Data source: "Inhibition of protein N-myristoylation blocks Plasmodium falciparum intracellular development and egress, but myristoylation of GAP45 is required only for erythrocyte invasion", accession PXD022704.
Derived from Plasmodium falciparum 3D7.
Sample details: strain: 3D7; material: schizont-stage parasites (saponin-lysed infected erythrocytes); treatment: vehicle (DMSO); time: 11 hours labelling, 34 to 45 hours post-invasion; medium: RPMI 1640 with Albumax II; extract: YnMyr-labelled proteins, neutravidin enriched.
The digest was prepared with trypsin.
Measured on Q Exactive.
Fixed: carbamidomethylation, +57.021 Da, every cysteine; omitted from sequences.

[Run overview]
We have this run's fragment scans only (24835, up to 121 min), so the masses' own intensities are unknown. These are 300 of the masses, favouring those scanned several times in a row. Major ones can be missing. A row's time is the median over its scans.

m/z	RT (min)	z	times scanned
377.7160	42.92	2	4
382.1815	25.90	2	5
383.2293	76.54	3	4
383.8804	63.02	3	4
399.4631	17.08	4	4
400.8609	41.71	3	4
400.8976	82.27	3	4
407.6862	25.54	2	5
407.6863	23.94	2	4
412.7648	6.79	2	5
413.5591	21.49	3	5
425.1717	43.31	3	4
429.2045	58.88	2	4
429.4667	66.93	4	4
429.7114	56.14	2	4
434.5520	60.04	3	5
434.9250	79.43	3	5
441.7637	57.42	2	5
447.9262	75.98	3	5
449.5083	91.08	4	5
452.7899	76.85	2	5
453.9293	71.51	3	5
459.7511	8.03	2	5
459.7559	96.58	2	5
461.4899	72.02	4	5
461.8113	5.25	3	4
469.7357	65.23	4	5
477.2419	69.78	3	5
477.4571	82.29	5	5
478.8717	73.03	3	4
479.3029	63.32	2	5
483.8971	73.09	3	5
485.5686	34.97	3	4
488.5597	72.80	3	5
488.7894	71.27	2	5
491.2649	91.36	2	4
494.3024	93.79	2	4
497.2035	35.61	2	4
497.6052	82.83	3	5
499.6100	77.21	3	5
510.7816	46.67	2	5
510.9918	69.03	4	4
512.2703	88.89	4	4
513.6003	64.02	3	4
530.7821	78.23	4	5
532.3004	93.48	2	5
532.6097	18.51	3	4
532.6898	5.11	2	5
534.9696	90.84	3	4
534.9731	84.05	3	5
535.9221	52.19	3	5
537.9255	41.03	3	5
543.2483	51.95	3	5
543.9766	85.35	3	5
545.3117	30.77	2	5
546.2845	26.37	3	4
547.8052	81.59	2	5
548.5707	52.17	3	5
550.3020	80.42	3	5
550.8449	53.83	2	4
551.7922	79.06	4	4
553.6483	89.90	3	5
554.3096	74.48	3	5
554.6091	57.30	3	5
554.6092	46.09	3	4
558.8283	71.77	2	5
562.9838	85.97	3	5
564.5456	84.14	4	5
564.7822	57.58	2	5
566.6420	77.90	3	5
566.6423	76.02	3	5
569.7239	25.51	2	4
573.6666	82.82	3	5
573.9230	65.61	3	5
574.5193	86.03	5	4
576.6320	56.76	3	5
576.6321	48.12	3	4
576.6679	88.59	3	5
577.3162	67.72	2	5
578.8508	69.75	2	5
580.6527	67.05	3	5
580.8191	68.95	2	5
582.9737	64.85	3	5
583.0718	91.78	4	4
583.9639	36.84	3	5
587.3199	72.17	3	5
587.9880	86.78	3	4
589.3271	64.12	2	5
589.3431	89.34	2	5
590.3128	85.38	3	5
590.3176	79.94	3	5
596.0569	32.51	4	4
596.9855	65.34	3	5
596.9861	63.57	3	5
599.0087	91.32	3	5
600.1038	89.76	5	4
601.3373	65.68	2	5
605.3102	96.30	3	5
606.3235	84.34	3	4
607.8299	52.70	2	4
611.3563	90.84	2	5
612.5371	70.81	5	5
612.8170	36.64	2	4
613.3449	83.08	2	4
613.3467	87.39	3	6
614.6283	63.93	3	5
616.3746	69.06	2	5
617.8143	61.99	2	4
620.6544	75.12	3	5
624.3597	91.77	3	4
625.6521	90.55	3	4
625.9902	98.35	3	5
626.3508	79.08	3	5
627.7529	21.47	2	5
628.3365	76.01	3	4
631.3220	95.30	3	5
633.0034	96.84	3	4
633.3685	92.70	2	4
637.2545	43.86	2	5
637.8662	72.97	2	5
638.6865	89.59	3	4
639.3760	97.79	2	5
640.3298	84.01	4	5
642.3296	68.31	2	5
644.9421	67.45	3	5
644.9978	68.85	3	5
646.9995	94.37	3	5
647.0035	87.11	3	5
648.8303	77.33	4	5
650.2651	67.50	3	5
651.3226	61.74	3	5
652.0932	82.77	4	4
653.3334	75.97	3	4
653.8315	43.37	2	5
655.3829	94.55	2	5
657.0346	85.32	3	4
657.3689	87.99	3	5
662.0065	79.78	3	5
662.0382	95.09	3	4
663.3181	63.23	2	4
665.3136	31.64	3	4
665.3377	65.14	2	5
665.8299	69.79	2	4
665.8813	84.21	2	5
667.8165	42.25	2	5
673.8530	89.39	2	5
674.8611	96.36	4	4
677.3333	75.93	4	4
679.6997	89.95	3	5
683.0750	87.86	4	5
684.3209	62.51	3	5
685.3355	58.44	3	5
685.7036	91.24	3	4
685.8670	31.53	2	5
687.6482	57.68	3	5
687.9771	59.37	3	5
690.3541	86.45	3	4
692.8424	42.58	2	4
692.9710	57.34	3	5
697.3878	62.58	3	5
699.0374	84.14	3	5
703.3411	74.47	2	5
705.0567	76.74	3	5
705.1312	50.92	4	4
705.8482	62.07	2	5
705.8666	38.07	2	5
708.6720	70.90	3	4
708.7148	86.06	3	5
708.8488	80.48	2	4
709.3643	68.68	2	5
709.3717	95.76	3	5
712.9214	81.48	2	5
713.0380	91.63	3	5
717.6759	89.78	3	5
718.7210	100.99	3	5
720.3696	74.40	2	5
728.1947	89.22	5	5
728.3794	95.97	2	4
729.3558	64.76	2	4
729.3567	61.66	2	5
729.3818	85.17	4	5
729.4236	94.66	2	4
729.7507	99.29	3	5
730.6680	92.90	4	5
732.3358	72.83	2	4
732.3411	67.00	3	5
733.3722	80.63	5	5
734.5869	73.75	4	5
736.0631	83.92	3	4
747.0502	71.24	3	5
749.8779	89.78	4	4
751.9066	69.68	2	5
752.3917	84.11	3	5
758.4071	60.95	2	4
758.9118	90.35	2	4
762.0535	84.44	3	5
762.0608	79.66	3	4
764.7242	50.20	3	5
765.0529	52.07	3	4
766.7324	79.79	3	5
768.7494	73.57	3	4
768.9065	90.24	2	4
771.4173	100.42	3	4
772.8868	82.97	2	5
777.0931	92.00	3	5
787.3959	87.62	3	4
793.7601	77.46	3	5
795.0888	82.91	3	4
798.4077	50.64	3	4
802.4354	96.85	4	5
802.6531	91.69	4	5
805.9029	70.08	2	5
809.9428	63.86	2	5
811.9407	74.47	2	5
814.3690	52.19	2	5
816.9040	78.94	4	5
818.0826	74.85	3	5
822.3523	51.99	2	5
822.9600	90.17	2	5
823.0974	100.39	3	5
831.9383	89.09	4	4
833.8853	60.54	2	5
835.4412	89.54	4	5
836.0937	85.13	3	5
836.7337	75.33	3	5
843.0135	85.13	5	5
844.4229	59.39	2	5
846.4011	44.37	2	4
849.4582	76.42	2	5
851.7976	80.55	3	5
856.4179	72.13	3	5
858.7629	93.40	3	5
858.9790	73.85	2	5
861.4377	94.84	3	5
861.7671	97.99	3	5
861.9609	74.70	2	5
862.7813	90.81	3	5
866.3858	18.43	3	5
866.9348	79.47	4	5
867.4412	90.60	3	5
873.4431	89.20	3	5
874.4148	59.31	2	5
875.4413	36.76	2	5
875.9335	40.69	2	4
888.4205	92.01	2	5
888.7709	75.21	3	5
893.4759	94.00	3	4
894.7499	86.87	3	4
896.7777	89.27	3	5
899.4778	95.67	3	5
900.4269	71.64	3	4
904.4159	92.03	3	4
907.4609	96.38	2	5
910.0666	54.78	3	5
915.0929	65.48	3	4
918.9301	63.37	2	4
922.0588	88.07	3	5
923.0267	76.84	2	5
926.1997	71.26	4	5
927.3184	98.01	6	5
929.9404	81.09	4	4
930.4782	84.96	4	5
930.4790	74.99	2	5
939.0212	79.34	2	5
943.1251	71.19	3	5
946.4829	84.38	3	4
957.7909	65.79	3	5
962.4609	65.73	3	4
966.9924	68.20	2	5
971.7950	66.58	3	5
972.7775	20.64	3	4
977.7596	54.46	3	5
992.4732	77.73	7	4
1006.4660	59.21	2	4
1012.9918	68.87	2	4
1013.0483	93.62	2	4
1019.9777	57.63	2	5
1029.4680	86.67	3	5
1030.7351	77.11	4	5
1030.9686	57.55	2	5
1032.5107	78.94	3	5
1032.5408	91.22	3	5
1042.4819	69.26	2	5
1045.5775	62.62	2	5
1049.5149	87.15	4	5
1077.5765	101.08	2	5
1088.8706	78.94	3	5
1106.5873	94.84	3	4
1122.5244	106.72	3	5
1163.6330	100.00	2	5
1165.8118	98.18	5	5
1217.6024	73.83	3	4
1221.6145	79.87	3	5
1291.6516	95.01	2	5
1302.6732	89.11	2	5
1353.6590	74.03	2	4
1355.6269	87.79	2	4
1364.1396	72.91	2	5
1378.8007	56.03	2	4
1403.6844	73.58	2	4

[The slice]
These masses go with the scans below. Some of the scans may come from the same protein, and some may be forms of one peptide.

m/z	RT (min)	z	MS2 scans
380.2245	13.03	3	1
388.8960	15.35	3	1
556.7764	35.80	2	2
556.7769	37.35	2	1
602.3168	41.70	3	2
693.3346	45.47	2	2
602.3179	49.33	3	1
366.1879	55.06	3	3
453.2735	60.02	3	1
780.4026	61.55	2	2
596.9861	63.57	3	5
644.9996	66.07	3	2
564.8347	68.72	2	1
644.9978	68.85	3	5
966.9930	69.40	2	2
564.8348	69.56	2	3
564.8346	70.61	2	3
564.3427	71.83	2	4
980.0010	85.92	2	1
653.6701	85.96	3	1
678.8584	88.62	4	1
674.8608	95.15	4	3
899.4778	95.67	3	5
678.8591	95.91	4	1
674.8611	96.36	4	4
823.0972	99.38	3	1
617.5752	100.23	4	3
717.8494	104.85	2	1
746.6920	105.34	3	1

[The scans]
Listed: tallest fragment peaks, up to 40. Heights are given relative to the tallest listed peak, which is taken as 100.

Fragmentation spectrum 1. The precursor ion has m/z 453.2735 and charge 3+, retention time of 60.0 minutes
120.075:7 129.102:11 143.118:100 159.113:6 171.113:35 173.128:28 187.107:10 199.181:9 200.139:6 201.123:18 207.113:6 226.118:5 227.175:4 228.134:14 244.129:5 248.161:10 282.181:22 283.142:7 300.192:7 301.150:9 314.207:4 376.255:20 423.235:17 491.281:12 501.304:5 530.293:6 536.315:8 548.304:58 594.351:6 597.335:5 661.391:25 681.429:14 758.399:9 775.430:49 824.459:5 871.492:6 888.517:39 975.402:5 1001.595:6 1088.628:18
Rank 1: GIVSLLNLGN[+0.9840]KTK [0.99]
Protein: Merozoite surface protein 1 (MSP1, Q8I0U8)
Identified fragments: 143.118 [a2], 548.304 [y5], 775.430 [y7], 888.517 [y8], 171.113 [b2], 173.128 [int. SL-28], 661.391 [y6], 282.181 [int. IVS-18], 376.255 [y3], 201.123 [int. SL], 1088.628 [y10], 228.134 [int. LN], 491.281 [y4], 129.102 [y1-18], 248.161 [y2], 187.107 [int. VS], 758.399 [y7-17], 199.181 [int. LL-28], 301.150 [int. GN[+0.9840]K], 536.315 [y10-17^2], 300.192 [int. IVS], 159.113 [int. VS-28], 871.492 [y8-17], 530.293 [y5-18], 594.351 [y11^2], 200.139 [int. LN-28], 1001.595 [y9], 501.304 [y9^2], 244.129 [int. N[+0.9840]K], 227.175 [int. LL], 314.207 [int. SLL]

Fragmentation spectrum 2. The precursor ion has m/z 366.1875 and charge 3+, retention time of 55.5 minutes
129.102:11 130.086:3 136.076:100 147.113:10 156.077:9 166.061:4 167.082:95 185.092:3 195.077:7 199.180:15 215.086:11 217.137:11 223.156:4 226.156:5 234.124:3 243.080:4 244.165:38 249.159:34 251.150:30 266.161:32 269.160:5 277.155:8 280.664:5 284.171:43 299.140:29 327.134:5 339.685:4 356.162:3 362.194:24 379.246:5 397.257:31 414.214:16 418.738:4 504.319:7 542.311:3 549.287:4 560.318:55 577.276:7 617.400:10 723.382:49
Rank 1: EMIYYLHK [0.99]
Protein: Merozoite surface protein 1 (MSP1, Q8I0U8)
Identified fragments: 136.076 [immonium Y], 560.318 [y4], 723.382 [y5], 284.171 [y2], 249.159 [int. IY-28], 266.161 [y2-18], 397.257 [y3], 251.150 [int. LH], 299.140 [int. YY-28], 362.194 [y5^2], 414.214 [int. YLH], 129.102 [y1-18], 147.113 [y1], 277.155 [int. IY], 577.276 [int. YYLH], 379.246 [y3-18], 280.664 [y4^2], 327.134 [int. YY], 418.738 [y6^2], 243.080 [b2-18], 223.156 [int. LH-28], 542.311 [y4-18], 356.162 [b3-18], 130.086 [y1-17]

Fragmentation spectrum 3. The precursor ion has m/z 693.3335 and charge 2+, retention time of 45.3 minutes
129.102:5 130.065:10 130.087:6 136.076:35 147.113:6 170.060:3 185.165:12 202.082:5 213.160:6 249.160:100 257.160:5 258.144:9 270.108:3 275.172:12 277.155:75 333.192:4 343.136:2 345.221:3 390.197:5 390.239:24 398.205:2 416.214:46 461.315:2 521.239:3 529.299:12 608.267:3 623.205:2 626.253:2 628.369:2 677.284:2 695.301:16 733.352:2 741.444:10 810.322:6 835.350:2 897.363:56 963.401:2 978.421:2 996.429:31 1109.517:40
Rank 1: YILVSN[+0.9840]SSMDQK [0.99]
Protein: Merozoite surface protein 1 (MSP1, Q8I0U8)
Identified fragments: 249.160 [a2], 277.155 [b2], 897.363 [y8], 1109.517 [y10], 136.076 [immonium Y], 996.429 [y9], 390.239 [b3], 695.301 [y6], 275.172 [y2], 185.165 [int. LV-28], 258.144 [y2-17], 213.160 [int. LV], 130.087 [y1-17], 810.322 [y7], 147.113 [y1], 129.102 [y1-18], 390.197 [y3], 257.160 [y2-18], 608.267 [y5], 521.239 [y4], 978.421 [y9-18]

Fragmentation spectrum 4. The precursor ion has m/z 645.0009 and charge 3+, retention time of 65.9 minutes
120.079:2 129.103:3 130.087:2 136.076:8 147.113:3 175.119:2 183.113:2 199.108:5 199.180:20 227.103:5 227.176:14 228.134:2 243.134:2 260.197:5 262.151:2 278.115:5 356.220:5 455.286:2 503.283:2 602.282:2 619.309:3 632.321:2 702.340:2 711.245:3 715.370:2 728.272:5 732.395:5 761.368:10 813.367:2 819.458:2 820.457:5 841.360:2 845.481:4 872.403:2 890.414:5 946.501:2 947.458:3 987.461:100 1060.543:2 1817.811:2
Rank 1: LLEVYNLTPEEENELK [0.99]
Protein: Merozoite surface protein 1 (MSP1, Q8I0U8)
Identified fragments: 987.461 [y8], 199.180 [a2], 227.176 [b2], 761.368 [y6], 136.076 [immonium Y], 732.395 [b6], 728.272 [int. PEEENE], 199.108 [int. TP], 278.115 [int. YN], 227.103 [int. PE], 260.197 [y2], 356.220 [b3], 890.414 [y7], 845.481 [b7], 129.103 [y1-18], 147.113 [y1], 503.283 [y4], 632.321 [y5], 243.134 [int. LE], 872.403 [y7-18], 228.134 [int. NL], 455.286 [b4], 715.370 [b6-17], 130.087 [y1-17]

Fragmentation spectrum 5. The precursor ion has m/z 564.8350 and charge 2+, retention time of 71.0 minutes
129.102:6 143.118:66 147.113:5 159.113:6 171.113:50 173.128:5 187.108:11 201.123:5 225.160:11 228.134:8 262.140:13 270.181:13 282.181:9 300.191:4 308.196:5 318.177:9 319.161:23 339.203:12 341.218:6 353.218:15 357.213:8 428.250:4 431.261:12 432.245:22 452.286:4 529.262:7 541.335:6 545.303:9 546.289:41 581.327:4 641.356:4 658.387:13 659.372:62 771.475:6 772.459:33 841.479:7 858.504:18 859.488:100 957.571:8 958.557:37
Against scan 1, this peptide measures about 229.14 Da lighter. The peaks in common include that scan's b2. Shifted by that mass: that scan's y3 to 147.113 (y1 here), y4 to 262.140 (y2 here), y5 to 319.161 (y3 here), y6 to 432.245 (y4 here), y7 to 546.289 (y5 here).
Rank 1: GIVSLLNLGN[+0.9840]K [0.98]
Protein: Merozoite surface protein 1 (MSP1, Q8I0U8)
Identified fragments: 859.488 [y8], 143.118 [a2], 659.372 [y6], 171.113 [b2], 546.289 [y5], 958.557 [y9], 772.459 [y7], 319.161 [y3], 432.245 [y4], 270.181 [b3], 262.140 [y2], 339.203 [b4-18], 187.108 [int. VS], 282.181 [int. IVS-18], 357.213 [b4], 228.134 [int. LN], 841.479 [y8-18], 529.262 [y5-17], 129.102 [y1-18], 341.218 [int. LLN], 159.113 [int. VS-28], 147.113 [y1], 201.123 [int. SL], 173.128 [int. SL-28], 428.250 [int. SLLN], 452.286 [b5-18], 300.191 [int. IVS]

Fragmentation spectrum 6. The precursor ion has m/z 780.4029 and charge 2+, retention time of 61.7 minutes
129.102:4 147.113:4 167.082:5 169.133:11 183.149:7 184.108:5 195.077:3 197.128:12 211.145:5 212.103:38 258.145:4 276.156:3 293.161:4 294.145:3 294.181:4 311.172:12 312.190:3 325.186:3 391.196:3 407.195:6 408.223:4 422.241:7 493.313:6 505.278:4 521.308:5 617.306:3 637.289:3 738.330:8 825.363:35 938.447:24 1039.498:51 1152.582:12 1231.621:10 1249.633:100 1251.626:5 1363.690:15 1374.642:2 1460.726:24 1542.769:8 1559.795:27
Rank 1: VPNPLTISTTEMEK [0.99]
Protein: Merozoite surface protein 1 (MSP1, Q8I0U8)
Identified fragments: 1249.633 [y11], 1039.498 [y9], 212.103 [int. PN], 825.363 [y7], 1559.795 [precursor], 938.447 [y8], 1460.726 [y13], 197.128 [b2], 311.172 [b3], 1152.582 [y10], 169.133 [a2], 1231.621 [y11-18], 738.330 [y6], 422.241 [int. PNPL], 183.149 [int. PL-28], 493.313 [a5], 407.195 [y3], 184.108 [int. PN-28], 211.145 [int. PL], 521.308 [b5], 294.181 [int. PLT-18], 408.223 [b4], 129.102 [y1-18], 147.113 [y1], 258.145 [y2-18], 293.161 [b3-18], 312.190 [int. PLT], 637.289 [y5], 276.156 [y2], 325.186 [int. NPL], 294.145 [b3-17], 391.196 [b4-17]

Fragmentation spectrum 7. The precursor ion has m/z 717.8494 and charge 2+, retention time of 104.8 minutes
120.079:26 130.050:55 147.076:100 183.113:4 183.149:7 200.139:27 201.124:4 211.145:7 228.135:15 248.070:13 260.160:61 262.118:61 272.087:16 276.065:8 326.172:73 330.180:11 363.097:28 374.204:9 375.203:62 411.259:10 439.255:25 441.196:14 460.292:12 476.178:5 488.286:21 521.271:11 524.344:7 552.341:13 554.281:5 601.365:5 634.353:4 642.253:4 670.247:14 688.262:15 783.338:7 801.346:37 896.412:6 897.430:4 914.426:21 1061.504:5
Rank 1: SCDPLDLLFNIQ [0.99]
Protein: Merozoite surface protein 1 (MSP1, Q8I0U8)
Identified fragments: 147.076 [y1], 326.172 [int. DPL], 375.203 [int. LFN], 262.118 [int. FN], 260.160 [y2], 130.050 [y1-17], 801.346 [b7], 363.097 [b3], 200.139 [int. NI-28], 120.079 [immonium F], 439.255 [int. PLDL], 914.426 [b8], 488.286 [int. LLFN], 228.135 [int. NI], 688.262 [b6], 441.196 [int. DPLD], 670.247 [b6-18], 248.070 [b2], 552.341 [int. PLDLL], 521.271 [y4], 374.204 [y3], 276.065 [int. CD], 783.338 [b7-18], 183.149 [int. PL-28], 211.145 [int. PL], 896.412 [b8-18], 1061.504 [b9], 634.353 [y5]

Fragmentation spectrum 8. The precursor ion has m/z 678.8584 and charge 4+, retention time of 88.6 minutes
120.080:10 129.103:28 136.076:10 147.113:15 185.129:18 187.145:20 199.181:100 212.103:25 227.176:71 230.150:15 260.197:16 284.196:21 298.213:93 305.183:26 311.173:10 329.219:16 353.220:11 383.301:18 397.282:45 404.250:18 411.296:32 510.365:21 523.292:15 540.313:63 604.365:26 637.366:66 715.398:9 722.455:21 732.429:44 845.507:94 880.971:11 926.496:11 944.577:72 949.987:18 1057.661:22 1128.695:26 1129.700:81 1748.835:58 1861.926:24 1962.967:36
Rank 1: TKVPNPLTISTTEM[+15.9949]EKFYENILK [0.99]
Protein: Merozoite surface protein 1 (MSP1, Q8I0U8)
Identified fragments: 637.366 [b6], 540.313 [b5], 1748.835 [y14], 1962.967 [y16], 129.103 [y1-18], 1861.926 [y15], 187.145 [y3^2], 260.197 [y2], 329.219 [b3], 147.113 [y1], 230.150 [b2], 523.292 [b5-17], 926.496 [y7], 136.076 [immonium Y], 311.173 [int. VPN], 120.080 [immonium F]
Another precursor seems to contribute: LIALVIQSIVSAK [z=2] - 227.176 [b2], 298.213 [b3], 305.183 [y3], 404.250 [y4], 411.296 [b4], 510.365 [b5], 604.365 [y6], 732.429 [y7], 845.507 [y8], 944.577 [y9], 1057.661 [y10], 1128.695 [y11]

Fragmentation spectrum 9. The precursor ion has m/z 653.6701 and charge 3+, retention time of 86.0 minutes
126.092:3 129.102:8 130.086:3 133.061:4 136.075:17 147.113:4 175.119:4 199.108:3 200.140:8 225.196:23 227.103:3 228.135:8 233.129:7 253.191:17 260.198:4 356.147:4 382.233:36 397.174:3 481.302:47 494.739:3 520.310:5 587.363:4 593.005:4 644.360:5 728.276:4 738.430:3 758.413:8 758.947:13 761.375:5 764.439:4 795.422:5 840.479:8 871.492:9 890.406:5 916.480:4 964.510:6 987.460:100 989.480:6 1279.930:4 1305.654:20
Relative to scan 4, this peptide measures about 26.01 Da heavier. Shared peaks include scan 4's y1, y2, y6, y7 and y8. Shifted by that mass: that scan's b2 to 253.191, b3 to 382.233, b4 to 481.302, b6 to 758.413, b7 to 871.492.
Rank 1: [+26.0157]-LLEVYNLTPEEENELK [0.90]
Protein: Merozoite surface protein 1 (MSP1, Q8I0U8)
Identified fragments: 987.460 [y8], 481.302 [b4], 382.233 [b3], 225.196 [a2], 136.075 [immonium Y], 253.191 [b2], 871.492 [b7], 200.140 [int. NL-28], 228.135 [int. NL], 129.102 [y1-18], 758.413 [b6], 644.360 [b5], 761.375 [y6], 890.406 [y7], 260.198 [y2], 356.147 [int. PEE], 147.113 [y1], 728.276 [int. PEEENE], 199.108 [int. TP], 130.086 [y1-17], 227.103 [int. PE]

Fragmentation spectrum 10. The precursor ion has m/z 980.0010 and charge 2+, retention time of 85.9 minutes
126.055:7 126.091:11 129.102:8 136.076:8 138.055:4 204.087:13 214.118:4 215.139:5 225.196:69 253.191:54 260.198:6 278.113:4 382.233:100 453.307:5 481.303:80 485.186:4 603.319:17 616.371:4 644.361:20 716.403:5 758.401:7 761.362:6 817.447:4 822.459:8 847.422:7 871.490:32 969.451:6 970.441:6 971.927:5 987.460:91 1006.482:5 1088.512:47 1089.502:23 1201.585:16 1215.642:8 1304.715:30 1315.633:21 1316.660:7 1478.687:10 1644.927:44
Same neutral mass as scan 9, at another charge and at about the same time. Shared peaks include that scan's b3, b4, b5, b6, b7, y2, y6 and y8.
Rank 1: [+26.0157]-LLEVYNLTPEEENELK [0.90]
Protein: Merozoite surface protein 1 (MSP1, Q8I0U8)
Identified fragments: 382.233 [b3], 987.460 [y8], 481.303 [b4], 225.196 [a2], 253.191 [b2], 1088.512 [y9], 871.490 [b7], 1315.633 [y11], 644.361 [b5], 1201.585 [y10], 1478.687 [y12], 136.076 [immonium Y], 129.102 [y1-18], 758.401 [b6], 969.451 [y8-18], 761.362 [y6], 970.441 [y8-17], 260.198 [y2], 453.307 [a4], 215.139 [int. LT], 616.371 [a5], 278.113 [int. YN], 485.186 [int. PEEE]

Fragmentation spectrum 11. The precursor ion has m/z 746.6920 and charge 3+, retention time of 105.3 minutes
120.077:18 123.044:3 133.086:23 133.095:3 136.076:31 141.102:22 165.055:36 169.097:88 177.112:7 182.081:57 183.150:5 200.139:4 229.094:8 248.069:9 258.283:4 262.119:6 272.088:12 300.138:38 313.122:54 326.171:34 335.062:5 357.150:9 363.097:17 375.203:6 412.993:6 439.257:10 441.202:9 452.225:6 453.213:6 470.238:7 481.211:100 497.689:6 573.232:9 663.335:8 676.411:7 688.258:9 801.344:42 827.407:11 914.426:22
Against scan 7, this peptide measures about 803.37 Da heavier. Shared peaks include that scan's b2, b3, b6, b7 and b8.
Rank 1: SCDPLDLLFNIQNNIPAMY [0.99]
Protein: Merozoite surface protein 1 (MSP1, Q8I0U8)
Identified fragments: 481.211 [y4], 169.097 [int. PA], 182.081 [y1], 313.122 [y2], 801.344 [b7], 300.138 [int. PAM], 326.171 [int. DPL], 136.076 [immonium Y], 914.426 [b8], 141.102 [int. PA-28], 363.097 [b3], 439.257 [int. PLDL], 573.232 [b5], 688.258 [b6], 248.069 [b2], 357.150 [int. QNN], 229.094 [int. NN], 470.238 [int. NIQN], 262.119 [int. FN], 375.203 [int. LFN]

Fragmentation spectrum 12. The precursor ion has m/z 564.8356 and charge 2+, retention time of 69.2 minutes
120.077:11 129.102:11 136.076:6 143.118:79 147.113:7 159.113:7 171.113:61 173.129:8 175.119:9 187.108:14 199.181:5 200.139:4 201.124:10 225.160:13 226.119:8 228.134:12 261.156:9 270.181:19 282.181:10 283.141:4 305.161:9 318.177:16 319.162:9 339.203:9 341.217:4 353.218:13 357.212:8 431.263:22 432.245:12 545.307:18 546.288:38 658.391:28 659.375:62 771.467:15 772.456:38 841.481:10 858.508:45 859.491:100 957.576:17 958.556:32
Same precursor as scan 5, but 2 min earlier. A modification may sit on another residue here, which would move the fragments between the two sites. Shared peaks include scan 5's b3, b4, y1, y5, y6, y7, y8 and y9.
Rank 1: GIVSLLN[+0.9840]LGNK [0.90]
Protein: Merozoite surface protein 1 (MSP1, Q8I0U8)
Identified fragments: 859.491 [y8], 143.118 [a2], 659.375 [y6], 171.113 [b2], 546.288 [y5], 772.456 [y7], 958.556 [y9], 431.263 [y4], 270.181 [b3], 318.177 [y3], 187.108 [int. VS], 129.102 [y1-18], 841.481 [y8-18], 201.124 [int. SL], 261.156 [y2], 339.203 [b4-18], 357.212 [b4], 173.129 [int. SL-28], 159.113 [int. VS-28], 147.113 [y1]

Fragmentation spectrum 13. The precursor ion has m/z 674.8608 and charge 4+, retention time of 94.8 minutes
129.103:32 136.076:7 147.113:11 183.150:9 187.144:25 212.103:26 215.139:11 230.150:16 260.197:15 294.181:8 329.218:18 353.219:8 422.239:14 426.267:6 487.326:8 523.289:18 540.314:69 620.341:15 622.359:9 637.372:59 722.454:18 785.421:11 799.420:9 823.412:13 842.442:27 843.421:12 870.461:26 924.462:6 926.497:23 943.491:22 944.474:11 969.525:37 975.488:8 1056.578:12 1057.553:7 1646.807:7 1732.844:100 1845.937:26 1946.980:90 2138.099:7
Against scan 8, this peptide measures about 15.99 Da lighter. Shared peaks include that scan's b2, b3, b5, b6, y1, y2, y3^2 and y7. Shifted by that mass: scan 8's y14 to 1732.844, y15 to 1845.937, y16 to 1946.980.
Rank 1: TKVPNPLTISTTEMEKFYENILK [0.99]
Protein: Merozoite surface protein 1 (MSP1, Q8I0U8)
Identified fragments: 1732.844 [y14], 1946.980 [y16], 540.314 [b5], 637.372 [b6], 129.103 [y1-18], 212.103 [int. PN], 1845.937 [y15], 187.144 [y3^2], 926.497 [y7], 329.218 [b3], 523.289 [b5-17], 230.150 [b2], 260.197 [y2], 620.341 [b6-17], 823.412 [y13^2], 215.139 [int. LT], 147.113 [y1], 487.326 [y4], 136.076 [immonium Y], 426.267 [b4]
Another precursor seems to contribute: KLEALEDAVLTGYSLFQK [z=3] - 422.239 [y3], 622.359 [y5], 785.421 [y6], 799.420 [b7], 842.442 [y7], 870.461 [b8], 943.491 [y8], 969.525 [b9], 1056.578 [y9]

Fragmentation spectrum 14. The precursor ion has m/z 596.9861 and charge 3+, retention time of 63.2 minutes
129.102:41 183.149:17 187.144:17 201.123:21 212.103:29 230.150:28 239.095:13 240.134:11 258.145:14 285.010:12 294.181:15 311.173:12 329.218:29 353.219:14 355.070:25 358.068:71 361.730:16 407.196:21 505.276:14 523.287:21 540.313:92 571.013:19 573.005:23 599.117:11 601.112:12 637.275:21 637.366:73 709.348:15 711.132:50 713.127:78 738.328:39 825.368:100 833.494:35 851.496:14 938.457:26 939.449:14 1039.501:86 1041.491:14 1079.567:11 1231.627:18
Compared with scan 6, this peptide measures about 229.15 Da heavier. The peaks in common include scan 6's y3, y5, y6, y7, y8 and y9. Moved by the same mass: that scan's b3 to 540.313 (b5 here), b4 to 637.366 (b6 here).
Rank 1: TKVPNPLTISTTEMEK [0.99]
Protein: Merozoite surface protein 1 (MSP1, Q8I0U8)
Identified fragments: 825.368 [y7], 540.313 [b5], 1039.501 [y9], 637.366 [b6], 129.102 [y1-18], 738.328 [y6], 833.494 [b8-18], 212.103 [int. PN], 329.218 [b3], 230.150 [b2], 938.457 [y8], 637.275 [y5], 523.287 [b5-17], 407.196 [y3], 201.123 [int. IS], 1231.627 [y11-18], 258.145 [y2-18], 851.496 [b8], 311.173 [int. VPN]

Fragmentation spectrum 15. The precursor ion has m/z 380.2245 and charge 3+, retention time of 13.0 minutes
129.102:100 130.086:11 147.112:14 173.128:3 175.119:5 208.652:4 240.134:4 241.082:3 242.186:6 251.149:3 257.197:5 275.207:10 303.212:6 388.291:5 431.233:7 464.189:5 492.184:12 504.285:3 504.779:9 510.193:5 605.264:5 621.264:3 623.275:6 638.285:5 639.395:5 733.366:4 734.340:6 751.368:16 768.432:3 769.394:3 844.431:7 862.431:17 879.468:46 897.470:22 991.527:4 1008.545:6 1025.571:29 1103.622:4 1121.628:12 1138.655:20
Rank 1: LKEENHIKK [0.99]
Protein: Merozoite surface protein 1 (MSP1, Q8I0U8)
Identified fragments: 129.102 [y1-18], 879.468 [y7-18], 1025.571 [y8], 897.470 [y7], 1138.655 [precursor], 751.368 [b6], 147.112 [y1], 130.086 [y1-17], 275.207 [y2], 504.779 [y8-17^2], 242.186 [b2], 1008.545 [y8-17], 734.340 [b6-17], 639.395 [y5], 510.193 [int. EENH], 257.197 [y2-18], 388.291 [y3], 733.366 [b6-18], 251.149 [int. HI], 504.285 [y8-18^2], 768.432 [y6]

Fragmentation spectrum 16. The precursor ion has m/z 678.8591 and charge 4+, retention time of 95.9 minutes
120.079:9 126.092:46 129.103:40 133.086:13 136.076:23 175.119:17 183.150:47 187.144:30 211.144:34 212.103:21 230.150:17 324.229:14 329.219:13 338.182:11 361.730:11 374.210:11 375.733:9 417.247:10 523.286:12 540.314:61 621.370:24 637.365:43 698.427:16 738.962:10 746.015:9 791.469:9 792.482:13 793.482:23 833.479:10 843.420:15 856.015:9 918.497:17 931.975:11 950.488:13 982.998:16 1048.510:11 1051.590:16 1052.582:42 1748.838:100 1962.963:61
The same precursor as scan 8, but 7 min later. Shared peaks include scan 8's b2, b3, b5, b6, y3^2, y14 and y16.
Rank 1: TKVPNPLTISTTEM[+15.9949]EKFYENILK [0.90]
Protein: Merozoite surface protein 1 (MSP1, Q8I0U8)
Identified fragments: 1748.838 [y14], 540.314 [b5], 1962.963 [y16], 183.150 [int. PL-28], 637.365 [b6], 129.103 [y1-18], 211.144 [int. PL], 187.144 [y3^2], 136.076 [immonium Y], 212.103 [int. PN], 230.150 [b2], 329.219 [b3], 523.286 [b5-17], 417.247 [b8-18^2], 833.479 [b8-18], 375.733 [b7^2], 120.079 [immonium F]

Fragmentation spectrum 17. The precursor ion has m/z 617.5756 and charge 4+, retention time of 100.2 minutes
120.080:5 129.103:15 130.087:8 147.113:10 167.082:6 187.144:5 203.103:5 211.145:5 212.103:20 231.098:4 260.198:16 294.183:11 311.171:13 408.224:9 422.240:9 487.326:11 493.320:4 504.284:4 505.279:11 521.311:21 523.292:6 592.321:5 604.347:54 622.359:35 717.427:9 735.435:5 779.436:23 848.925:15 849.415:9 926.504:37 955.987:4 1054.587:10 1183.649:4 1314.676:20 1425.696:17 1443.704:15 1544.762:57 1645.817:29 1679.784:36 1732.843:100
Relative to scan 13, this peptide measures about 229.14 Da lighter. Shared peaks include scan 13's y1, y2, y3^2, y4, y7 and y14. Moved by the same mass: scan 13's b5 to 311.171 (b3 here), b6 to 408.224 (b4 here).
Rank 1: VPNPLTISTTEMEKFYENILK [0.99]
Protein: Merozoite surface protein 1 (MSP1, Q8I0U8)
Identified fragments: 1732.843 [y14], 1544.762 [y12], 604.347 [b6-18], 926.504 [y7], 622.359 [b6], 1645.817 [y13], 779.436 [y6], 521.311 [b5], 212.103 [int. PN], 1314.676 [y10], 1425.696 [y11-18], 260.198 [y2], 129.103 [y1-18], 1443.704 [y11], 311.171 [b3], 487.326 [y4], 147.113 [y1], 1054.587 [y8], 408.224 [b4], 717.427 [b7-18], 422.240 [int. PNPL], 130.087 [y1-17], 735.435 [b7], 203.103 [int. TT], 592.321 [y9^2], 187.144 [y3^2], 211.145 [int. PL], 120.080 [immonium F], 504.284 [b5-17], 231.098 [int. TE], 1183.649 [y9]

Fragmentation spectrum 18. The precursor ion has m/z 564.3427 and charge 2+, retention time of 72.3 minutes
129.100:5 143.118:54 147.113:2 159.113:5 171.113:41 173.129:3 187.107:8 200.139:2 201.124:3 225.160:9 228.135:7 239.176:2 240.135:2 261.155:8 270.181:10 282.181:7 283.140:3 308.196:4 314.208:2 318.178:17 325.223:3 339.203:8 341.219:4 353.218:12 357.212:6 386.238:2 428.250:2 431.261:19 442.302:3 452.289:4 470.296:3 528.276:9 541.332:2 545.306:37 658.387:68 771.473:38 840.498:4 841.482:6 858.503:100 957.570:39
Relative to scan 5, the neutral mass is about 0.98 Da lighter. Shared peaks include scan 5's b2, b3, b4 and y1. Moved by the same mass: that scan's y2 to 261.155, y3 to 318.178, y4 to 431.261, y5 to 545.306, y6 to 658.387.
Rank 1: GIVSLLNLGNK [0.99]
Protein: Merozoite surface protein 1 (MSP1, Q8I0U8)
Identified fragments: 858.503 [y8], 658.387 [y6], 143.118 [a2], 171.113 [b2], 957.570 [y9], 771.473 [y7], 545.306 [y5], 431.261 [y4], 318.178 [y3], 270.181 [b3], 528.276 [y5-17], 187.107 [int. VS], 339.203 [b4-18], 261.155 [y2], 228.135 [int. LN], 357.212 [b4], 841.482 [y8-17], 159.113 [int. VS-28], 840.498 [y8-18], 452.289 [b5-18], 341.219 [int. LLN], 173.129 [int. SL-28], 442.302 [a5], 201.124 [int. SL], 470.296 [b5], 314.208 [int. SLL], 386.238 [y7^2], 147.113 [y1], 200.139 [int. LN-28], 428.250 [int. SLLN]

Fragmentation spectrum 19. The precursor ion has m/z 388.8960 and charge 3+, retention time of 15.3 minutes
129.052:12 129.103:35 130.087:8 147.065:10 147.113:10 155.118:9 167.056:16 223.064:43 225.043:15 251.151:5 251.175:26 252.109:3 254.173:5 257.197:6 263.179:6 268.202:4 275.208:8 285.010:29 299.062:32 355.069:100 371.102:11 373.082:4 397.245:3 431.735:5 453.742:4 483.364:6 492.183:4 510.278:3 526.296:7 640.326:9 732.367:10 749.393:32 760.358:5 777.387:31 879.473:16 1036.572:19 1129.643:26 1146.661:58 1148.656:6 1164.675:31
Against scan 15, this peptide measures about 26.01 Da heavier. Shared peaks include that scan's y1 and y2. Shifted by that mass: that scan's b2 to 268.202, b6 to 777.387.
Rank 1: [+26.0157]-LKEENHIKK [0.85]
Protein: Merozoite surface protein 1 (MSP1, Q8I0U8)
Identified fragments: 129.103 [y1-18], 749.393 [a6], 1164.675 [precursor], 777.387 [b6], 251.175 [b2-17], 879.473 [y7-18], 147.113 [y1], 640.326 [b5], 130.087 [y1-17], 275.208 [y2], 257.197 [y2-18], 263.179 [y4^2], 760.358 [b6-17], 268.202 [b2], 397.245 [b3]

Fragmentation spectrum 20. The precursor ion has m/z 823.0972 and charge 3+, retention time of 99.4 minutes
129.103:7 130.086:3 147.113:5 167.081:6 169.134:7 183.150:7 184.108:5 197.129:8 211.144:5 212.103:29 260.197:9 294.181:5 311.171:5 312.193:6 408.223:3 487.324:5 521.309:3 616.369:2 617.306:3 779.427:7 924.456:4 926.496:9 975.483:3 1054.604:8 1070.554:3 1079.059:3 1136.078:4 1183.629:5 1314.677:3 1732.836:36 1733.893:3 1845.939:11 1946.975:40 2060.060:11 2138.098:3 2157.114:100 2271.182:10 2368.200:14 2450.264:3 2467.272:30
Same neutral mass as scan 17, in a different charge state. The peaks in common include scan 17's y2, y4, y6, y7, y8, y9, y10 and y14.
Rank 1: VPNPLTISTTEMEKFYENILK [0.99]
Protein: Merozoite surface protein 1 (MSP1, Q8I0U8)
Identified fragments: 2157.114 [y18], 1946.975 [y16], 1732.836 [y14], 2467.272 [precursor], 212.103 [int. PN], 2368.200 [y20], 2060.060 [y17], 1845.939 [y15], 926.496 [y7], 260.197 [y2], 1054.604 [y8], 197.129 [b2], 129.103 [y1-18], 779.427 [y6], 169.134 [a2], 183.150 [int. PL-28], 312.193 [int. PLT], 487.324 [y4], 1183.629 [y9], 311.171 [b3], 147.113 [y1], 294.181 [int. PLT-18], 211.144 [int. PL], 184.108 [int. PN-28], 1136.078 [y19^2], 1314.677 [y10], 130.086 [y1-17], 1079.059 [y18^2], 521.309 [b5], 1070.554 [y18-17^2], 408.223 [b4], 616.369 [y5]

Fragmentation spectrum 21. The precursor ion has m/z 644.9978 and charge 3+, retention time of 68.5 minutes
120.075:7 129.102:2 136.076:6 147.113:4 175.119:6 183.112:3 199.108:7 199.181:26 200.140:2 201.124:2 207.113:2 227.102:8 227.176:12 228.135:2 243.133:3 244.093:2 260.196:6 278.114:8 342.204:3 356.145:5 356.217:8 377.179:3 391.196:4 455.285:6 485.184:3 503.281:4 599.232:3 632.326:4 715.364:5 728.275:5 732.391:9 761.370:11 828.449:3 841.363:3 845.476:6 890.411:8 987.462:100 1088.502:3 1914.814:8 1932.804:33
The same precursor as scan 4, but 3 min later. Recurring here: that scan's b7, y1, y2, y4, y5, y6, y7 and y8.
Rank 1: LLEVYNLTPEEENELK [0.99]
Protein: Merozoite surface protein 1 (MSP1, Q8I0U8)
Identified fragments: 987.462 [y8], 199.181 [a2], 227.176 [b2], 761.370 [y6], 732.391 [b6], 356.217 [b3], 278.114 [int. YN], 890.411 [y7], 227.102 [int. PE], 199.108 [int. TP], 136.076 [immonium Y], 455.285 [b4], 845.476 [b7], 260.196 [y2], 728.275 [int. PEEENE], 356.145 [int. PEE], 715.364 [b6-17], 503.281 [y4], 391.196 [int. YNL], 632.326 [y5], 147.113 [y1], 485.184 [int. PEEE], 243.133 [int. LE], 828.449 [b7-17], 1088.502 [y9], 377.179 [int. VYN], 599.232 [int. PEEEN], 342.204 [int. LEV], 228.135 [int. NL], 244.093 [int. EN], 129.102 [y1-18], 200.140 [int. NL-28]

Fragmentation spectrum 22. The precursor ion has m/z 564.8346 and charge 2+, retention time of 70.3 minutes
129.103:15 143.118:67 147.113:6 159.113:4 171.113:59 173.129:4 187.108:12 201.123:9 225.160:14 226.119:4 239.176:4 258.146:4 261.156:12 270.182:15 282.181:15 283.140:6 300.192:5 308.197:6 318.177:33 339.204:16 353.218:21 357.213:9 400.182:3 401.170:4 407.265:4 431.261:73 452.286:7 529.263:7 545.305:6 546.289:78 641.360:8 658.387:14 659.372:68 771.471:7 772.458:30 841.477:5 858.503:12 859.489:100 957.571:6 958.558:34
The same precursor as scan 5. A modification may sit on another residue here, which would move the fragments between the two sites. Recurring here: scan 5's b3, b4, y1, y5, y6, y7, y8 and y9.
Rank 1: GIVSLLN[+0.9840]LGNK [0.99]
Protein: Merozoite surface protein 1 (MSP1, Q8I0U8)
Identified fragments: 859.489 [y8], 546.289 [y5], 431.261 [y4], 659.372 [y6], 143.118 [a2], 171.113 [b2], 958.558 [y9], 318.177 [y3], 772.458 [y7], 339.204 [b4-18], 270.182 [b3], 282.181 [int. IVS-18], 129.103 [y1-18], 261.156 [y2], 187.108 [int. VS], 357.213 [b4], 201.123 [int. SL], 452.286 [b5-18], 529.263 [y5-17], 147.113 [y1], 841.477 [y8-18], 300.192 [int. IVS], 159.113 [int. VS-28], 173.129 [int. SL-28], 400.182 [int. N[+0.9840]LGN]

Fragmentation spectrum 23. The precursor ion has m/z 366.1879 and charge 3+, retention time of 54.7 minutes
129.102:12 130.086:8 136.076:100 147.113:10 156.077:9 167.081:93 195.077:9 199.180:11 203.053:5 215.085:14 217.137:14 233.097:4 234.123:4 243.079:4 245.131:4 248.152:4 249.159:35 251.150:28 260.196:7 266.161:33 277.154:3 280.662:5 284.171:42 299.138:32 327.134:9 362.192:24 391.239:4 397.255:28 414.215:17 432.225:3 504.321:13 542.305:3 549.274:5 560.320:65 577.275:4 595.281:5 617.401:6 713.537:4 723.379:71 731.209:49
Same precursor as scan 2. Shared peaks include scan 2's y1, y2, y3, y4, y4^2, y5 and y5^2.
Rank 1: EMIYYLHK [0.99]
Protein: Merozoite surface protein 1 (MSP1, Q8I0U8)
Identified fragments: 136.076 [immonium Y], 723.379 [y5], 560.320 [y4], 284.171 [y2], 249.159 [int. IY-28], 266.161 [y2-18], 299.138 [int. YY-28], 397.255 [y3], 251.150 [int. LH], 362.192 [y5^2], 414.215 [int. YLH], 217.137 [int. MI-28], 129.102 [y1-18], 147.113 [y1], 327.134 [int. YY], 130.086 [y1-17], 280.662 [y4^2], 243.079 [b2-18], 233.097 [a2], 577.275 [int. YYLH], 245.131 [int. MI], 277.154 [int. IY], 542.305 [y4-18]

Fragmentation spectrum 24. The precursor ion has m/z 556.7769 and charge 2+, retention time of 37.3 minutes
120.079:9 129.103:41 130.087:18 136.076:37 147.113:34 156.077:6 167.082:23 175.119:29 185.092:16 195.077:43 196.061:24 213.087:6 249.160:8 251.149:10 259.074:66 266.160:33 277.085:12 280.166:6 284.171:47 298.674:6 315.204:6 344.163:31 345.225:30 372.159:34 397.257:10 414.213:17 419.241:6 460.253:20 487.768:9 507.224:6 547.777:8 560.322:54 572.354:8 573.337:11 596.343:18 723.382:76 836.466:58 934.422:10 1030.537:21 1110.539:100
Against scan 23, this peptide measures about 16.00 Da heavier. Shared peaks include that scan's y1, y2, y3, y4 and y5.
Rank 1: EM[+15.9949]IYYLHK [0.99]
Protein: Merozoite surface protein 1 (MSP1, Q8I0U8)
Identified fragments: 723.382 [y5], 259.074 [b2-18], 836.466 [y6], 560.322 [y4], 284.171 [y2], 129.103 [y1-18], 136.076 [immonium Y], 372.159 [b3-18], 147.113 [y1], 266.160 [y2-18], 130.087 [y1-17], 414.213 [int. YLH], 277.085 [b2], 251.149 [int. LH], 397.257 [y3], 213.087 [b2-64]

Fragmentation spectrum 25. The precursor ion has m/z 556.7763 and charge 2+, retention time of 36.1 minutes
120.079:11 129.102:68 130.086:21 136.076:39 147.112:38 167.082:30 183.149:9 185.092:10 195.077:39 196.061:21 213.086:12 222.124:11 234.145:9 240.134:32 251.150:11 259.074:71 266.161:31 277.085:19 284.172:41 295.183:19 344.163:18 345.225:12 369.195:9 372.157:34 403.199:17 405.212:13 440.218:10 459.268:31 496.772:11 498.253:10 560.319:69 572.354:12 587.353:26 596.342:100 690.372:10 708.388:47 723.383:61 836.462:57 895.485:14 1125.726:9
Same precursor as scan 24. Recurring here: scan 24's b2, y1, y2, y4, y5 and y6.
Rank 1: EM[+15.9949]IYYLHK [0.99]
Protein: Merozoite surface protein 1 (MSP1, Q8I0U8)
Identified fragments: 259.074 [b2-18], 560.319 [y4], 129.102 [y1-18], 723.383 [y5], 836.462 [y6], 284.172 [y2], 136.076 [immonium Y], 147.112 [y1], 372.157 [b3-18], 266.161 [y2-18], 130.086 [y1-17], 277.085 [b2], 213.086 [b2-64], 251.150 [int. LH], 440.218 [int. IYY]

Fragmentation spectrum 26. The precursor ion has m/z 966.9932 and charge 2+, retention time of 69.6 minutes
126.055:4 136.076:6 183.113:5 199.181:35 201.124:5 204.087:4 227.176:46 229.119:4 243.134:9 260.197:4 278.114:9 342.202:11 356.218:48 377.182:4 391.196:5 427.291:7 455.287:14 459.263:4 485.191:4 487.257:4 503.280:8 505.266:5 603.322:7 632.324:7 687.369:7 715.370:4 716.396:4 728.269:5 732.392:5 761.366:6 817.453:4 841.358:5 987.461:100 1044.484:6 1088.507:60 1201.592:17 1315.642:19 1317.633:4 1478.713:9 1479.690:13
Same neutral mass as scan 21, at another charge. The peaks in common include that scan's b4, b6, y2, y4, y5, y6, y8 and y9.
Rank 1: LLEVYNLTPEEENELK [0.99]
Protein: Merozoite surface protein 1 (MSP1, Q8I0U8)
Identified fragments: 987.461 [y8], 1088.507 [y9], 356.218 [b3], 227.176 [b2], 199.181 [a2], 1315.642 [y11], 1201.592 [y10], 455.287 [b4], 342.202 [int. LEV], 278.114 [int. YN], 1478.713 [y12], 243.134 [int. LE], 503.280 [y4], 427.291 [a4], 632.324 [y5], 136.076 [immonium Y], 761.366 [y6], 391.196 [int. YNL], 728.269 [int. PEEENE], 732.392 [b6], 201.124 [int. EV-28], 505.266 [int. LEVY], 229.119 [int. EV], 260.197 [y2], 715.370 [b6-17], 377.182 [int. VYN]

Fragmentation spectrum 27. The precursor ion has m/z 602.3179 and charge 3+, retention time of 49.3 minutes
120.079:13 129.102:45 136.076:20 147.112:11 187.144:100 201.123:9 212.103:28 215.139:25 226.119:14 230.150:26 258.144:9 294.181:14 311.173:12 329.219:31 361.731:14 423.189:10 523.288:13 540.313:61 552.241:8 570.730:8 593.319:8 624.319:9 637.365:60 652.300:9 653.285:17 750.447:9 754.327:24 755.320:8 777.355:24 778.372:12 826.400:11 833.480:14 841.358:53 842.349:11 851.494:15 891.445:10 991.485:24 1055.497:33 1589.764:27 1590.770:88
Compared with scan 14, the neutral mass is about 16.00 Da heavier. The peaks in common include scan 14's b2, b3, b5, b6 and b8. Shifted by that mass: that scan's y3 to 423.189, y5 to 653.285, y6 to 754.327, y7 to 841.358, y9 to 1055.497.
Rank 1: TKVPNPLTISTTEM[+15.9949]EK [0.99]
Protein: Merozoite surface protein 1 (MSP1, Q8I0U8)
Identified fragments: 187.144 [int. LT-28], 540.313 [b5], 637.365 [b6], 841.358 [y7], 129.102 [y1-18], 1055.497 [y9], 329.219 [b3], 212.103 [y3^2], 230.150 [b2], 215.139 [int. LT], 777.355 [y7-64], 754.327 [y6], 653.285 [y5], 851.494 [b8], 833.480 [b8-18], 523.288 [b5-17], 311.173 [int. VPN], 147.112 [y1], 423.189 [y3], 750.447 [b7], 258.144 [y2-18], 201.123 [int. IS], 624.319 [y11-18^2], 552.241 [y4]

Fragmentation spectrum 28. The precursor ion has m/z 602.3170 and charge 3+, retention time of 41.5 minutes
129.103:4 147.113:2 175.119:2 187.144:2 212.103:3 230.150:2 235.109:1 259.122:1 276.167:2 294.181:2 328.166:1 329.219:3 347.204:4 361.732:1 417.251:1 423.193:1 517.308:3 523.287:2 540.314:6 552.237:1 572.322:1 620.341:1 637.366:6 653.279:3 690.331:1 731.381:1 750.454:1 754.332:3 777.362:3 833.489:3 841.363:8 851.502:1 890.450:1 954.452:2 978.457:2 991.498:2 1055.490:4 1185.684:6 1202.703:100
The same precursor as scan 27, but 8 min earlier. Shared peaks include scan 27's y1, y3, y3^2, y4, y5, y6, y7 and y9.
Rank 1: TKVPNPLTISTTEM[+15.9949]EK [0.99]
Protein: Merozoite surface protein 1 (MSP1, Q8I0U8)
Identified fragments: 841.363 [y7], 540.314 [b5], 637.366 [b6], 129.103 [y1-18], 1055.490 [y9], 777.362 [y7-64], 212.103 [y3^2], 329.219 [b3], 754.332 [y6], 517.308 [b10-18^2], 833.489 [b8-18], 653.279 [y5], 523.287 [b5-17], 991.498 [y9-64], 954.452 [y8], 230.150 [b2], 147.113 [y1], 851.502 [b8], 620.341 [b6-17], 423.193 [y3], 750.454 [b7], 890.450 [y8-64], 690.331 [y12^2], 417.251 [b8-18^2], 552.237 [y4]

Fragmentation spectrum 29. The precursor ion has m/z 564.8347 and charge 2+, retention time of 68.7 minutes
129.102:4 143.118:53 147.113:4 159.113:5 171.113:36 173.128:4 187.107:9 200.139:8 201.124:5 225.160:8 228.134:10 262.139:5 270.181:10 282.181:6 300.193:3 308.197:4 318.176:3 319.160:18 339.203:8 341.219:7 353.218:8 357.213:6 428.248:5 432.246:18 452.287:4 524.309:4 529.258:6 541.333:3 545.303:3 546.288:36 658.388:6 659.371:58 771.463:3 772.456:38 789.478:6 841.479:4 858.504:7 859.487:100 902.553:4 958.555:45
Same precursor as scan 22, but 2 min earlier. A modification may sit on another residue here, which would move the fragments between the two sites. Shared peaks include scan 22's b3, b4, y1, y5, y6, y7, y8 and y9.
Rank 1: GIVSLLNLGN[+0.9840]K [0.99]
Protein: Merozoite surface protein 1 (MSP1, Q8I0U8)
Identified fragments: 859.487 [y8], 659.371 [y6], 143.118 [a2], 958.555 [y9], 772.456 [y7], 171.113 [b2], 546.288 [y5], 319.160 [y3], 432.246 [y4], 228.134 [int. LN], 270.181 [b3], 187.107 [int. VS], 200.139 [int. LN-28], 339.203 [b4-18], 341.219 [int. LLN], 529.258 [y5-17], 357.213 [b4], 282.181 [int. IVS-18], 262.139 [y2], 428.248 [int. SLLN], 159.113 [int. VS-28], 201.124 [int. SL], 452.287 [b5-18], 841.479 [y8-18], 147.113 [y1], 129.102 [y1-18], 173.128 [int. SL-28], 300.193 [int. IVS]

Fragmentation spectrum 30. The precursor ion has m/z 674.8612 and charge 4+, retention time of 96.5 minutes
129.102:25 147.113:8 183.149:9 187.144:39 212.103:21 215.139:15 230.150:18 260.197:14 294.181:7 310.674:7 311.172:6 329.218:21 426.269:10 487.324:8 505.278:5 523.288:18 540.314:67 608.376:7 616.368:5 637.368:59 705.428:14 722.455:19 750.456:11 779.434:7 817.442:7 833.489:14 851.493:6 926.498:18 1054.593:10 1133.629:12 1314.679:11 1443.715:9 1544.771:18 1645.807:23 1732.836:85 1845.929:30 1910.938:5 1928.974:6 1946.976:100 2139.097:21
The same precursor as scan 13, but 2 min later. The peaks in common include scan 13's y1, y2, y3^2, y4, y7, y14, y15 and y16.
Rank 1: TKVPNPLTISTTEMEKFYENILK [0.99]
Protein: Merozoite surface protein 1 (MSP1, Q8I0U8)
Identified fragments: 1946.976 [y16], 1732.836 [y14], 540.314 [b5], 637.368 [b6], 187.144 [y3^2], 1845.929 [y15], 129.102 [y1-18], 1645.807 [y13], 2139.097 [y18-18], 212.103 [int. PN], 329.218 [b3], 722.455 [a7], 1544.771 [y12], 230.150 [b2], 523.288 [b5-17], 926.498 [y7], 215.139 [int. LT], 260.197 [y2], 833.489 [b8-18], 750.456 [b7], 1314.679 [y10], 426.269 [b4], 1054.593 [y8], 1443.715 [y11], 487.324 [y4], 147.113 [y1], 779.434 [y6], 310.674 [b6-17^2], 311.172 [int. VPN], 851.493 [b8], 1928.974 [y16-18], 616.368 [y5]

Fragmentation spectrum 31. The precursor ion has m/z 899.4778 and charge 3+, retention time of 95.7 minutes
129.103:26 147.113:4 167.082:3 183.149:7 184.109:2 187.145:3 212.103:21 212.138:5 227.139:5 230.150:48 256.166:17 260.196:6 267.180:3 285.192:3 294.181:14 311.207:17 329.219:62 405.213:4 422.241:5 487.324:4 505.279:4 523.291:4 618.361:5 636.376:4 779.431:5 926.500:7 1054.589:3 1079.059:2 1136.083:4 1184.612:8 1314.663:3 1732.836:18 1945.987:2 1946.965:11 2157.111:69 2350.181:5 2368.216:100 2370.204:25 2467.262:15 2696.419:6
The same neutral mass as scan 13, at another charge. The peaks in common include that scan's b3, y1, y2, y3^2, y4, y7, y14 and y16.
Rank 1: TKVPNPLTISTTEMEKFYENILK [0.99]
Protein: Merozoite surface protein 1 (MSP1, Q8I0U8)
Identified fragments: 2368.216 [y20], 2157.111 [y18], 329.219 [b3], 230.150 [b2], 129.103 [y1-18], 212.103 [int. PN], 1732.836 [y14], 311.207 [b3-18], 2467.262 [y21], 1946.965 [y16], 1184.612 [y20^2], 926.500 [y7], 2696.419 [precursor], 260.196 [y2], 618.361 [b12-18^2], 2350.181 [y20-18], 422.241 [int. PNPL], 779.431 [y6], 212.138 [b2-18], 405.213 [int. EKF], 1136.083 [y19^2], 523.291 [b5-17], 487.324 [y4], 147.113 [y1], 1054.589 [y8], 187.145 [y3^2], 1314.663 [y10], 184.109 [int. PN-28], 1079.059 [y18^2]

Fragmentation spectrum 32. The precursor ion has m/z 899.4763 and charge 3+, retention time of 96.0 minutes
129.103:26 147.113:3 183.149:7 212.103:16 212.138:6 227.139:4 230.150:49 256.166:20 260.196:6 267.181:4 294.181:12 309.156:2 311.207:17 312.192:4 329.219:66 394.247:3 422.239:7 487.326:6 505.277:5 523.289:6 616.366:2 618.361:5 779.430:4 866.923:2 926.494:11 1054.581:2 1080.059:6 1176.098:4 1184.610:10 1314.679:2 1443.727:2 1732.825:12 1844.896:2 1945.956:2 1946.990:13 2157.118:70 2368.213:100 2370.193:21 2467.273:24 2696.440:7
Same precursor as scan 31 and at about the same time. Recurring here: scan 31's y8, y10, y14, y16, y18, y20, y20^2 and y21.
Rank 1: TKVPNPLTISTTEMEKFYENILK [0.99]
Protein: Merozoite surface protein 1 (MSP1, Q8I0U8)
Identified fragments: 2368.213 [y20], 2157.118 [y18], 329.219 [b3], 230.150 [b2], 129.103 [y1-18], 2467.273 [y21], 311.207 [b3-18], 212.103 [int. PN], 1946.990 [y16], 1732.825 [y14], 926.494 [y7], 1184.610 [y20^2], 422.239 [int. PNPL], 260.196 [y2], 212.138 [b2-18], 523.289 [b5-17], 487.326 [y4], 618.361 [b12-18^2], 779.430 [y6], 1176.098 [y20-17^2], 312.192 [b3-17], 147.113 [y1], 616.366 [y5], 866.923 [y14^2], 309.156 [int. PNP], 1443.727 [y11], 1314.679 [y10], 1054.581 [y8]

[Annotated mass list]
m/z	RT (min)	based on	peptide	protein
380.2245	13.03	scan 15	LKEENHIKK	MSP1
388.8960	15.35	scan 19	[+26.0157]-LKEENHIKK	MSP1
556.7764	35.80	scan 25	EM[+15.9949]IYYLHK	MSP1
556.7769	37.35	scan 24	EM[+15.9949]IYYLHK	MSP1
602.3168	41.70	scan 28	TKVPNPLTISTTEM[+15.9949]EK	MSP1
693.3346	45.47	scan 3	YILVSN[+0.9840]SSMDQK	MSP1
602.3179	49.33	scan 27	TKVPNPLTISTTEM[+15.9949]EK	MSP1
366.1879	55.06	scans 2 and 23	EMIYYLHK	MSP1
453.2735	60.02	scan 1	GIVSLLNLGN[+0.9840]KTK	MSP1
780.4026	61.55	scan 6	VPNPLTISTTEMEK	MSP1
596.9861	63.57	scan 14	TKVPNPLTISTTEMEK	MSP1
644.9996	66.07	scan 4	LLEVYNLTPEEENELK	MSP1
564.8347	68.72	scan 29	GIVSLLNLGN[+0.9840]K	MSP1
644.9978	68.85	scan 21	LLEVYNLTPEEENELK	MSP1
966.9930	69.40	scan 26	LLEVYNLTPEEENELK	MSP1
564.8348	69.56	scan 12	GIVSLLN[+0.9840]LGNK	MSP1
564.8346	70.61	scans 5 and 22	GIVSLLN[+0.9840]LGNK	MSP1
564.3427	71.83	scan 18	GIVSLLNLGNK	MSP1
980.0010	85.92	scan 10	[+26.0157]-LLEVYNLTPEEENELK	MSP1
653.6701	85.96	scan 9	[+26.0157]-LLEVYNLTPEEENELK	MSP1
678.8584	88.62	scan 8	TKVPNPLTISTTEM[+15.9949]EKFYENILK	MSP1
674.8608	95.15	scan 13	TKVPNPLTISTTEMEKFYENILK	MSP1
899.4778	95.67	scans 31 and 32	TKVPNPLTISTTEMEKFYENILK	MSP1
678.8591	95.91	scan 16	TKVPNPLTISTTEM[+15.9949]EKFYENILK	MSP1
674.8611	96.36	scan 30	TKVPNPLTISTTEMEKFYENILK	MSP1
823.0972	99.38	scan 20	VPNPLTISTTEMEKFYENILK	MSP1
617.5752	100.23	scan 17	VPNPLTISTTEMEKFYENILK	MSP1
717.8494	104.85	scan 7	SCDPLDLLFNIQ	MSP1
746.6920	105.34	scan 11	SCDPLDLLFNIQNNIPAMY	MSP1

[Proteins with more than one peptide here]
- Scans 1, 2, 3, 4, 5, 6, 7, 8, 9, 10, 11, 12, 13, 14, 15, 16, 17, 18, 19, 20, 21, 22, 23, 24, 25, 26, 27, 28, 29, 30, 31 and 32: 12 peptides of Merozoite surface protein 1 (MSP1, Q8I0U8). These scans cover residues 816-862, 883-899 and 975-1008 of its 1720 residues.